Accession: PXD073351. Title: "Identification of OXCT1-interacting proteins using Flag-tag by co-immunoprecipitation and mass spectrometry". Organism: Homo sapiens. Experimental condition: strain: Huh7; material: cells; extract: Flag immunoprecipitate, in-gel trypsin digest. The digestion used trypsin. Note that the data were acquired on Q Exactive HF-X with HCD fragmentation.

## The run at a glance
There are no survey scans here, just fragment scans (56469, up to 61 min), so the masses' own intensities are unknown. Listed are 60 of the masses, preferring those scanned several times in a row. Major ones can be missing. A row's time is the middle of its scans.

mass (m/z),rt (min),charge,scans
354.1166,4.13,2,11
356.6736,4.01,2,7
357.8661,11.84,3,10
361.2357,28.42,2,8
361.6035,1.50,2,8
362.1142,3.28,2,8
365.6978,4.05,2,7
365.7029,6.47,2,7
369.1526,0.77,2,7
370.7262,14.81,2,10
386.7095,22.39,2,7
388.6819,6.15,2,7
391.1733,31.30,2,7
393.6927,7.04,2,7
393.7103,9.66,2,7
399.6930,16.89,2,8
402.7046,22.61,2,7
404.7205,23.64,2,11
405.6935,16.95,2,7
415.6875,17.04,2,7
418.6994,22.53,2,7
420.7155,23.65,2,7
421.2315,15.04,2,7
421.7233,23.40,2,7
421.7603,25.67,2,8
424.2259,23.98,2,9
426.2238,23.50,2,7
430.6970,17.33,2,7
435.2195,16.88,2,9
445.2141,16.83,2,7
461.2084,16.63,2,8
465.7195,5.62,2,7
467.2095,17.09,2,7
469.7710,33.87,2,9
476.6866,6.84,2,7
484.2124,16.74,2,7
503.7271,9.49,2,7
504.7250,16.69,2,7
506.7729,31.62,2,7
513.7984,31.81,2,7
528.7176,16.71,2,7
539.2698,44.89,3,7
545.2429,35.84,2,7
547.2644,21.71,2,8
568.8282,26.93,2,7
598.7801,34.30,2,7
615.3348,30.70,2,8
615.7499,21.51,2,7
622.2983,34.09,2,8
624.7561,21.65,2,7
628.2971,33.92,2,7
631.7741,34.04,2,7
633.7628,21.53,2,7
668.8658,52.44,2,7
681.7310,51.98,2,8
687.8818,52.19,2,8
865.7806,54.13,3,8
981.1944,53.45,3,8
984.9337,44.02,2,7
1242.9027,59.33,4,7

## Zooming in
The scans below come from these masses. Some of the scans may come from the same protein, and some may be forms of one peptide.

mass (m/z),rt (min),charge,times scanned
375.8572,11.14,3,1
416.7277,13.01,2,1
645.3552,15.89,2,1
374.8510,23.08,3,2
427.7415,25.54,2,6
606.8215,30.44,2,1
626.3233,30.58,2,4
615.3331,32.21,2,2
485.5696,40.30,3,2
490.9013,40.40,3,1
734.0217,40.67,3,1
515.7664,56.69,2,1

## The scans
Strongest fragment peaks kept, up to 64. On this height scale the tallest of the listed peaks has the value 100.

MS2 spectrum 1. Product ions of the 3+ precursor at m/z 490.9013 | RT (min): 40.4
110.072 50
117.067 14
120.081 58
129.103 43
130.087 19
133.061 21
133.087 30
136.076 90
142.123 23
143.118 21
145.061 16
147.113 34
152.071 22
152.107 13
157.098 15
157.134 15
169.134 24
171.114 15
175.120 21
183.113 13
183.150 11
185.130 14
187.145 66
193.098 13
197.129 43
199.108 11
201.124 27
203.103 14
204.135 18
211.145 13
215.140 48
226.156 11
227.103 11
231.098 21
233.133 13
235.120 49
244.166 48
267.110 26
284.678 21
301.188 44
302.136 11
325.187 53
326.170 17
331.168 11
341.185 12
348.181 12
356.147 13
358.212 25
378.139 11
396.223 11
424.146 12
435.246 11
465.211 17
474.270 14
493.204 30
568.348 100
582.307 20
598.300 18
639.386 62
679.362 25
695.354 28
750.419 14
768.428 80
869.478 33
Best match: unassigned

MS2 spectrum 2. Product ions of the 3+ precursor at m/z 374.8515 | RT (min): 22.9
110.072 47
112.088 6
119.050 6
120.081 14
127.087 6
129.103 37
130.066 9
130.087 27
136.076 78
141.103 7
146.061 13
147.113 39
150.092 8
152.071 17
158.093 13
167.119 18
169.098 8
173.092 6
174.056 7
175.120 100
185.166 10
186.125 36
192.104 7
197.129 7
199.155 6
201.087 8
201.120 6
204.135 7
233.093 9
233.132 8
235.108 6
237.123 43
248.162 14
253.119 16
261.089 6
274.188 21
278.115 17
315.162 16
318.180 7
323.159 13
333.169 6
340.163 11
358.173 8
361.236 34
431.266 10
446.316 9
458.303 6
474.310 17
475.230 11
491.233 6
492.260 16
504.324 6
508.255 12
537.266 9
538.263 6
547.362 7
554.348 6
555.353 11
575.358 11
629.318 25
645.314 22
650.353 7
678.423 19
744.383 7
Best match: unidentified

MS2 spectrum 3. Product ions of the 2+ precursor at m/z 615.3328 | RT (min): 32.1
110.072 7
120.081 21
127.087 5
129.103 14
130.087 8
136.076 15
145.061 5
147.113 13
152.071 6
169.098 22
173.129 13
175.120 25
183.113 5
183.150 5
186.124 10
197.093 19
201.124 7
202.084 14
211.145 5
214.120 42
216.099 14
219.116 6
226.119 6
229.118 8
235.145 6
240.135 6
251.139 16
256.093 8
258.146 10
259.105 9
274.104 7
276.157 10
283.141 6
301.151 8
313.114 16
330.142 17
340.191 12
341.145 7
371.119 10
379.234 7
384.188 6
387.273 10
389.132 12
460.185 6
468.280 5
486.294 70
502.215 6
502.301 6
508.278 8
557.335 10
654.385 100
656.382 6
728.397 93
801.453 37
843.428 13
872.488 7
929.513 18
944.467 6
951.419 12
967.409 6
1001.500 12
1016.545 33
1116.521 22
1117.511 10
Best match: VNSGAFPAPIEK (very strong, 99%)
Fragment matches:
110.072 7 ?
120.081 21 immonium F
127.087 5 ?
129.103 14 y1-H2O
130.087 8 y1-NH3
136.076 15 ?
145.061 5 internal SG
147.113 13 y1
152.071 6 ?
169.098 22 internal PA
173.129 13 ?
175.120 25 ?
183.113 5 ?
183.150 5 internal PI-CO
186.124 10 a2
197.093 19 b2-NH3
201.124 7 ?
202.084 14 internal NS
211.145 5 internal PI
214.120 42 b2
216.099 14 internal SGA
219.116 6 internal AF
226.119 6 ?
229.118 8 ?
235.145 6 ?
240.135 6 ?
251.139 16 ?
256.093 8 ?
258.146 10 y2-H2O
259.105 9 internal NSG
274.104 7 ?
276.157 10 y2
283.141 6 b3-H2O
301.151 8 b3
313.114 16 ?
330.142 17 internal NSGA
340.191 12 internal PIE
341.145 7 b4-NH3
371.119 10 ?
379.234 7 internal PAPI
384.188 6 ?
387.273 10 ?
389.132 12 ?
460.185 6 ?
468.280 5 y4-H2O
486.294 70 y4
502.215 6 ?
502.301 6 ?
508.278 8 internal PAPIE
557.335 10 y5
654.385 100 y6
656.382 6 ?
728.397 93 ?
801.453 37 y7
843.428 13 ?
872.488 7 y8
929.513 18 y9
944.467 6 ?
951.419 12 ?
967.409 6 ?
1001.500 12 ?
1016.545 33 y10
1116.521 22 ?
1117.511 10 ?

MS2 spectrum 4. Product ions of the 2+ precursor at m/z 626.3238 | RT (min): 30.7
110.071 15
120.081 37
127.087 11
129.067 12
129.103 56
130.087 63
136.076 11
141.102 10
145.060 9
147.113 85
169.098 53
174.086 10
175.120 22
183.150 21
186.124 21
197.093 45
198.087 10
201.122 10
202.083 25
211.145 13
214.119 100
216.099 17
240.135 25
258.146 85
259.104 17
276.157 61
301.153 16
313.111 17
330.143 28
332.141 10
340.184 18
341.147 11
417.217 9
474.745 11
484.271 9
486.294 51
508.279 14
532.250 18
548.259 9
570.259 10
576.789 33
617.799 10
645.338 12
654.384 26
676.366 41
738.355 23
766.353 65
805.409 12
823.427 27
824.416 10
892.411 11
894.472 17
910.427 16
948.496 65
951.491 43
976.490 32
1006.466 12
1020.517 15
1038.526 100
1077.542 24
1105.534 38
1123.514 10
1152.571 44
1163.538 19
Best match: no confident match

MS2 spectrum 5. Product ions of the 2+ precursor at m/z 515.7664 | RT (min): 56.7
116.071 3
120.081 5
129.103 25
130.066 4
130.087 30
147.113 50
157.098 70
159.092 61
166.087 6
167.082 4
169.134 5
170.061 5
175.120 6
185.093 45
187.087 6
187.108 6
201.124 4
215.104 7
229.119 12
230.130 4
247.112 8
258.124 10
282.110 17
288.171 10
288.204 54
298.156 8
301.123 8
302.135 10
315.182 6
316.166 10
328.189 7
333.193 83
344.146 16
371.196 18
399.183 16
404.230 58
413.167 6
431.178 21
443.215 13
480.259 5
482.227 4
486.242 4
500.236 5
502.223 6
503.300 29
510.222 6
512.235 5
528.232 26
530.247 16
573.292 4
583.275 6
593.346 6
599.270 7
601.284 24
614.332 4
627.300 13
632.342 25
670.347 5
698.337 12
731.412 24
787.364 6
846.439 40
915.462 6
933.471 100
Best match: PSDVEVAWK (very strong, 99%)
Fragment matches:
116.071 3 ?
120.081 5 ?
129.103 25 y1-H2O
130.066 4 ?
130.087 30 y1-NH3
147.113 50 y1
157.098 70 a2
159.092 61 immonium W
166.087 6 ?
167.082 4 b2-H2O
169.134 5 ?
170.061 5 ?
175.120 6 ?
185.093 45 b2
187.087 6 ?
187.108 6 internal DV-CO
201.124 4 internal VE-CO
215.104 7 internal DV
229.119 12 internal VE
230.130 4 internal AW-CO
247.112 8 ?
258.124 10 internal AW
282.110 17 b3-H2O
288.171 10 ?
288.204 54 ?
298.156 8 ?
301.123 8 ?
302.135 10 internal SDV
315.182 6 y2-H2O
316.166 10 y2-NH3
328.189 7 internal VEV
333.193 83 y2
344.146 16 internal DVE
371.196 18 ?
399.183 16 ?
404.230 58 y3
413.167 6 ?
431.178 21 internal SDVE
443.215 13 internal DVEV
480.259 5 ?
482.227 4 ?
486.242 4 ?
500.236 5 a5
502.223 6 ?
503.300 29 y4
510.222 6 b5-H2O
512.235 5 ?
528.232 26 b5
530.247 16 ?
573.292 4 ?
583.275 6 ?
593.346 6 ?
599.270 7 ?
601.284 24 ?
614.332 4 y5-H2O
627.300 13 b6
632.342 25 y5
670.347 5 a7
698.337 12 b7
731.412 24 y6
787.364 6 ?
846.439 40 y7
915.462 6 y8-H2O
933.471 100 y8

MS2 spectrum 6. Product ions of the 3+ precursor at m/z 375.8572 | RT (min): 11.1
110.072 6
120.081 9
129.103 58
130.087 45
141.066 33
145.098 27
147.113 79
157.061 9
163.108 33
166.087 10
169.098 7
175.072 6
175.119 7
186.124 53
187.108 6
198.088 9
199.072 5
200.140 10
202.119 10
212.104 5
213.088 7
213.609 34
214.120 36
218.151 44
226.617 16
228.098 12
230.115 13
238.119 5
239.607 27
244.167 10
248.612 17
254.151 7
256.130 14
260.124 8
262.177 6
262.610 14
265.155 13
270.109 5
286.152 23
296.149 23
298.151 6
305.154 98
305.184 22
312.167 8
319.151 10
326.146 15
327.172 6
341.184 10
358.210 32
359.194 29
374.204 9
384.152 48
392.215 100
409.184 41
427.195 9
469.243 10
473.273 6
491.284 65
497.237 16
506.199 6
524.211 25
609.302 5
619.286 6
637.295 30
Best match: SHSPSIDGTPK (weak, 40%)
Fragment matches:
110.072 6 immonium H
120.081 9 ?
129.103 58 y1-H2O
130.087 45 y1-NH3
141.066 33 ?
145.098 27 ?
147.113 79 y1
157.061 9 ?
163.108 33 ?
166.087 10 ?
169.098 7 ?
175.072 6 ?
175.119 7 ?
186.124 53 ?
187.108 6 ?
198.088 9 ?
199.072 5 ?
200.140 10 ?
202.119 10 ?
212.104 5 ?
213.088 7 ?
213.609 34 ?
214.120 36 ?
218.151 44 ?
226.617 16 ?
228.098 12 ?
230.115 13 ?
238.119 5 internal GTP-H2O
239.607 27 b5-H2O++
244.167 10 y2
248.612 17 b5++
254.151 7 ?
256.130 14 internal GTP
260.124 8 ?
262.177 6 ?
262.610 14 ?
265.155 13 ?
270.109 5 ?
286.152 23 ?
296.149 23 b6-H2O++
298.151 6 ?
305.154 98 b6++
305.184 22 ?
312.167 8 ?
319.151 10 ?
326.146 15 ?
327.172 6 ?
341.184 10 ?
358.210 32 ?
359.194 29 y7++
374.204 9 ?
384.152 48 ?
392.215 100 ?
409.184 41 b4
427.195 9 ?
469.243 10 ?
473.273 6 ?
491.284 65 ?
497.237 16 ?
506.199 6 ?
524.211 25 ?
609.302 5 b6
619.286 6 ?
637.295 30 ?

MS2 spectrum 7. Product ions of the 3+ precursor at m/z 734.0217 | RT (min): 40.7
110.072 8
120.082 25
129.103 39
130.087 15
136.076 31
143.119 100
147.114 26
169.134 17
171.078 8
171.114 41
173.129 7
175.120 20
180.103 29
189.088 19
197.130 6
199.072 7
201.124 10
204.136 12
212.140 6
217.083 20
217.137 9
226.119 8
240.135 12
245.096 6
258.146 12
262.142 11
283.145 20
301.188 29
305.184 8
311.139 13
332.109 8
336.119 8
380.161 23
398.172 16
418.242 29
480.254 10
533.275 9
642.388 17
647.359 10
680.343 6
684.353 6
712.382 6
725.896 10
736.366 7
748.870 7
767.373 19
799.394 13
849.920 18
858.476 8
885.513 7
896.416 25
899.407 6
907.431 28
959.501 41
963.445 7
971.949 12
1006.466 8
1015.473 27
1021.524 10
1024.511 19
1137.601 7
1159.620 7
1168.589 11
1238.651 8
Best match: GLSEDTTEETLKESFDGSVR (very strong, 99%)
Fragment matches:
110.072 8 ?
120.082 25 immonium F
129.103 39 ?
130.087 15 ?
136.076 31 ?
143.119 100 a2
147.114 26 ?
169.134 17 ?
171.078 8 ?
171.114 41 b2
173.129 7 internal LS-CO
175.120 20 y1
180.103 29 ?
189.088 19 internal SE-CO
197.130 6 ?
199.072 7 internal SE-H2O
201.124 10 internal LS
204.136 12 ?
212.140 6 ?
217.083 20 internal SE
217.137 9 ?
226.119 8 ?
240.135 12 b3-H2O
245.096 6 ?
258.146 12 b3
262.142 11 ?
283.145 20 ?
301.188 29 ?
305.184 8 ?
311.139 13 ?
332.109 8 internal SED
336.119 8 ?
380.161 23 ?
398.172 16 ?
418.242 29 y4
480.254 10 ?
533.275 9 y5
642.388 17 ?
647.359 10 ?
680.343 6 y6
684.353 6 y12++
712.382 6 ?
725.896 10 ?
736.366 7 ?
748.870 7 y13++
767.373 19 y7
799.394 13 y14++
849.920 18 y15++
858.476 8 ?
885.513 7 ?
896.416 25 y8
899.407 6 ?
907.431 28 y16++
959.501 41 ?
963.445 7 y17-NH3++
971.949 12 y17++
1006.466 8 y18-H2O++
1015.473 27 y18++
1021.524 10 ?
1024.511 19 y9
1137.601 7 y10
1159.620 7 ?
1168.589 11 ?
1238.651 8 y11

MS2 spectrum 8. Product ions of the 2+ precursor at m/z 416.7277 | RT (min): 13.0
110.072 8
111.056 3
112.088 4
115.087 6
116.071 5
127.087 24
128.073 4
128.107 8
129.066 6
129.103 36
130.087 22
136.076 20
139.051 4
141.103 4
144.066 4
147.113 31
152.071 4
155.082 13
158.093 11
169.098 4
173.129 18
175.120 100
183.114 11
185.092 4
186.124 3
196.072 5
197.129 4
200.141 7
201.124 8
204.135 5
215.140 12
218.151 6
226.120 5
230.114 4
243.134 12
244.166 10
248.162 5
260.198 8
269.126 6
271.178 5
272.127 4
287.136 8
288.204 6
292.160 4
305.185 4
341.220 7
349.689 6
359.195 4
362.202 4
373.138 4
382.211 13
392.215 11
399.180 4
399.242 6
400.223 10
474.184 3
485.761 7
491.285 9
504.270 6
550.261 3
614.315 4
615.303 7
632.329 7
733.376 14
Best match: VTQDELK (strong, 90%)
Fragment matches:
110.072 8 ?
111.056 3 ?
112.088 4 ?
115.087 6 ?
116.071 5 ?
127.087 24 ?
128.073 4 ?
128.107 8 ?
129.066 6 ?
129.103 36 y1-H2O
130.087 22 y1-NH3
136.076 20 ?
139.051 4 ?
141.103 4 ?
144.066 4 ?
147.113 31 y1
152.071 4 ?
155.082 13 ?
158.093 11 ?
169.098 4 ?
173.129 18 a2
175.120 100 ?
183.114 11 b2-H2O
185.092 4 ?
186.124 3 ?
196.072 5 ?
197.129 4 ?
200.141 7 ?
201.124 8 b2
204.135 5 ?
215.140 12 ?
218.151 6 ?
226.120 5 ?
230.114 4 ?
243.134 12 ?
244.166 10 ?
248.162 5 ?
260.198 8 y2
269.126 6 ?
271.178 5 ?
272.127 4 ?
287.136 8 ?
288.204 6 ?
292.160 4 ?
305.185 4 ?
341.220 7 ?
349.689 6 ?
359.195 4 ?
362.202 4 ?
373.138 4 internal QDE
382.211 13 ?
392.215 11 ?
399.180 4 ?
399.242 6 ?
400.223 10 ?
474.184 3 internal TQDE
485.761 7 ?
491.285 9 ?
504.270 6 y4
550.261 3 ?
614.315 4 y5-H2O
615.303 7 y5-NH3
632.329 7 y5
733.376 14 y6

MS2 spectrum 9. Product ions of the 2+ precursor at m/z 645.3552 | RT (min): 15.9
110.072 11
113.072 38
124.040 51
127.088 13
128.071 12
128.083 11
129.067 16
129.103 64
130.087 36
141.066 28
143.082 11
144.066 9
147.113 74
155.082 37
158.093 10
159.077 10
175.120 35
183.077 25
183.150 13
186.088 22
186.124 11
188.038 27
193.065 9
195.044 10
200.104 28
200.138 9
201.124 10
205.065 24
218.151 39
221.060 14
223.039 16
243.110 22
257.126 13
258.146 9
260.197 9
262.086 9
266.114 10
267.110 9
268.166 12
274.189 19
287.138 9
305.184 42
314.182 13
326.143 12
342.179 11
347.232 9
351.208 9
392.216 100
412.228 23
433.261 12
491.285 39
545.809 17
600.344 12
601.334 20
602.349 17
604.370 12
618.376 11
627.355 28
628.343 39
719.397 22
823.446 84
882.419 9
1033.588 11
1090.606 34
Best match: AQGPLPNQHSLK (very strong, 99%)
Fragment matches:
110.072 11 immonium H
113.072 38 ?
124.040 51 ?
127.088 13 ?
128.071 12 ?
128.083 11 ?
129.067 16 ?
129.103 64 y1-H2O
130.087 36 y1-NH3
141.066 28 ?
143.082 11 ?
144.066 9 ?
147.113 74 y1
155.082 37 ?
158.093 10 ?
159.077 10 ?
175.120 35 ?
183.077 25 b2-NH3
183.150 13 ?
186.088 22 ?
186.124 11 ?
188.038 27 ?
193.065 9 ?
195.044 10 ?
200.104 28 b2
200.138 9 ?
201.124 10 ?
205.065 24 ?
218.151 39 ?
221.060 14 ?
223.039 16 ?
243.110 22 ?
257.126 13 b3
258.146 9 ?
260.197 9 y2
262.086 9 ?
266.114 10 ?
267.110 9 ?
268.166 12 internal GPL
274.189 19 ?
287.138 9 ?
305.184 42 ?
314.182 13 ?
326.143 12 ?
342.179 11 ?
347.232 9 y3
351.208 9 ?
392.216 100 ?
412.228 23 y7++
433.261 12 ?
491.285 39 ?
545.809 17 y10++
600.344 12 ?
601.334 20 ?
602.349 17 ?
604.370 12 ?
618.376 11 ?
627.355 28 ?
628.343 39 ?
719.397 22 ?
823.446 84 y7
882.419 9 ?
1033.588 11 y9
1090.606 34 y10

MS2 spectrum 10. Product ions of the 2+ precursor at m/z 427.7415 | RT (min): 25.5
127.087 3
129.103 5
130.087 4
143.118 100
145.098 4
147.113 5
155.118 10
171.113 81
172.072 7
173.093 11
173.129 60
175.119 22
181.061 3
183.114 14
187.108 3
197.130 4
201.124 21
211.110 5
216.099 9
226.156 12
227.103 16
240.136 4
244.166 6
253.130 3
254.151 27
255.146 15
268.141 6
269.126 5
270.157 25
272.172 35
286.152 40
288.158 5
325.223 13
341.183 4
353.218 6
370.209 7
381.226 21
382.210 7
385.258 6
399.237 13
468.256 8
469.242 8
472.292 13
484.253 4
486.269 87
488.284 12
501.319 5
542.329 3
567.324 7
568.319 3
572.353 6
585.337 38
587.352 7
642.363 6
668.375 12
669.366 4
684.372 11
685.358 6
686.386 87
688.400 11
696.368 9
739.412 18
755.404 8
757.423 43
Best match: none found

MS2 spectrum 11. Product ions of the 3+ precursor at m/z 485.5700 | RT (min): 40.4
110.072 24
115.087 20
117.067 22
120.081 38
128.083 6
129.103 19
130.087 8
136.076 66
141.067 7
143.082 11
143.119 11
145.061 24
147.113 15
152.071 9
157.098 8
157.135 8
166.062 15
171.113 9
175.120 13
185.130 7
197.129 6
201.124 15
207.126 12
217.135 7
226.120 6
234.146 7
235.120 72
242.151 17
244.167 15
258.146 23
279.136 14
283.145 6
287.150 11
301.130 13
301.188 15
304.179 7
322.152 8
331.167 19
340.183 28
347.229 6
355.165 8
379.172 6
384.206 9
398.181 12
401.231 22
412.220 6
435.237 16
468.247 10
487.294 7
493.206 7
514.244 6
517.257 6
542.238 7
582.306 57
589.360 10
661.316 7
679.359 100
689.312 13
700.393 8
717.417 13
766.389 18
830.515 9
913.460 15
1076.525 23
Best match: GSPHYFSPFRPY (very strong, 99%)
Fragment matches:
110.072 24 immonium H
115.087 20 ?
117.067 22 a2
120.081 38 immonium F
128.083 6 ?
129.103 19 ?
130.087 8 ?
136.076 66 immonium Y
141.067 7 ?
143.082 11 ?
143.119 11 ?
145.061 24 b2
147.113 15 ?
152.071 9 ?
157.098 8 ?
157.135 8 ?
166.062 15 ?
171.113 9 ?
175.120 13 ?
185.130 7 ?
197.129 6 ?
201.124 15 ?
207.126 12 internal PH-CO
217.135 7 ?
226.120 6 ?
234.146 7 ?
235.120 72 internal PH
242.151 17 ?
244.167 15 ?
258.146 23 ?
279.136 14 y2
283.145 6 y4-NH3++
287.150 11 ?
301.130 13 internal HY
301.188 15 ?
304.179 7 internal FR
322.152 8 internal SPH
331.167 19 ?
340.183 28 y5++
347.229 6 ?
355.165 8 ?
379.172 6 b4
384.206 9 ?
398.181 12 internal PHY
401.231 22 internal PFR
412.220 6 ?
435.237 16 y3
468.247 10 ?
487.294 7 ?
493.206 7 ?
514.244 6 a5
517.257 6 ?
542.238 7 b5
582.306 57 y4
589.360 10 ?
661.316 7 a6
679.359 100 y5
689.312 13 b6
700.393 8 ?
717.417 13 ?
766.389 18 y6
830.515 9 ?
913.460 15 y7
1076.525 23 y8

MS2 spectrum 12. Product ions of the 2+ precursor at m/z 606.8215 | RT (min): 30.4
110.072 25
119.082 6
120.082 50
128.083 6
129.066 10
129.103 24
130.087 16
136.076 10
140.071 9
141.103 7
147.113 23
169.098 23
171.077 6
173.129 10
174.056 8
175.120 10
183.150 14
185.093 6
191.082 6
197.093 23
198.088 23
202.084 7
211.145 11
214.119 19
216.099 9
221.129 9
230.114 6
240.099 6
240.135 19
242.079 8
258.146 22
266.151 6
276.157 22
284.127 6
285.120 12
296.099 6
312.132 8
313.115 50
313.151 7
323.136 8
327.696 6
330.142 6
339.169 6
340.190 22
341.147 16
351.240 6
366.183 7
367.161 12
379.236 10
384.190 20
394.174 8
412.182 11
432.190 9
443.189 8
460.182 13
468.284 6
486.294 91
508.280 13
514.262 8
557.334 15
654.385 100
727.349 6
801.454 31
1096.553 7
Compared with scan 3, this peptide measures about 17.02 Da lighter. The peaks in common include that scan's y1, y2, y4, y5, y6 and y7. Shifted by that mass: scan 3's b2 to 197.09, b3 to 284.13.
Best match: VN[Ammonia-loss]SGAFPAPIEK (weak, 55%)
Fragment matches:
110.072 25 ?
119.082 6 ?
120.082 50 immonium F
128.083 6 ?
129.066 10 internal GA
129.103 24 y1-H2O
130.087 16 y1-NH3
136.076 10 ?
140.071 9 ?
141.103 7 ?
147.113 23 y1
169.098 23 a2
171.077 6 ?
173.129 10 ?
174.056 8 ?
175.120 10 ?
183.150 14 internal PI-CO
185.093 6 ?
191.082 6 ?
197.093 23 b2
198.088 23 internal SGA-H2O
202.084 7 ?
211.145 11 internal PI
214.119 19 ?
216.099 9 internal SGA
221.129 9 ?
230.114 6 ?
240.099 6 ?
240.135 19 ?
242.079 8 internal N[Ammonia-loss]SG
258.146 22 y2-H2O
266.151 6 internal PAP
276.157 22 y2
284.127 6 b3
285.120 12 ?
296.099 6 ?
312.132 8 ?
313.115 50 internal N[Ammonia-loss]SGA
313.151 7 a4
323.136 8 b4-H2O
327.696 6 y6++
330.142 6 ?
339.169 6 ?
340.190 22 internal PIE
341.147 16 b4
351.240 6 ?
366.183 7 ?
367.161 12 ?
379.236 10 internal PAPI
384.190 20 a5
394.174 8 b5-H2O
412.182 11 b5
432.190 9 ?
443.189 8 ?
460.182 13 ?
468.284 6 y4-H2O
486.294 91 y4
508.280 13 internal PAPIE
514.262 8 ?
557.334 15 y5
654.385 100 y6
727.349 6 b8
801.454 31 y7
1096.553 7 ?

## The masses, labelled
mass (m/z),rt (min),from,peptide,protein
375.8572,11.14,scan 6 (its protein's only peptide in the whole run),SHSPSIDGTPK (only a guess),"PAPOLG, if the peptide is right (rests on one peptide)"
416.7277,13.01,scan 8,VTQDELK,NCL
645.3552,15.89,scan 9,AQGPLPNQHSLK,AMOT
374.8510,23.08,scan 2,not assigned,-
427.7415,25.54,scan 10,not assigned,-
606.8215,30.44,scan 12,VN[Ammonia-loss]SGAFPAPIEK (uncertain),-
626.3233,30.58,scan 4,not assigned,-
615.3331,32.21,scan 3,VNSGAFPAPIEK,-
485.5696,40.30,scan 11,GSPHYFSPFRPY,SRSF9
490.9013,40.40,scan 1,not assigned,-
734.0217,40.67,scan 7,GLSEDTTEETLKESFDGSVR,NCL
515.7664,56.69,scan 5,PSDVEVAWK,-

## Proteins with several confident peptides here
- Scans 7 and 8: 2 peptides of Nucleolin (NCL, P19338). These scans cover residues 404-410 and 578-597 of its 710 residues.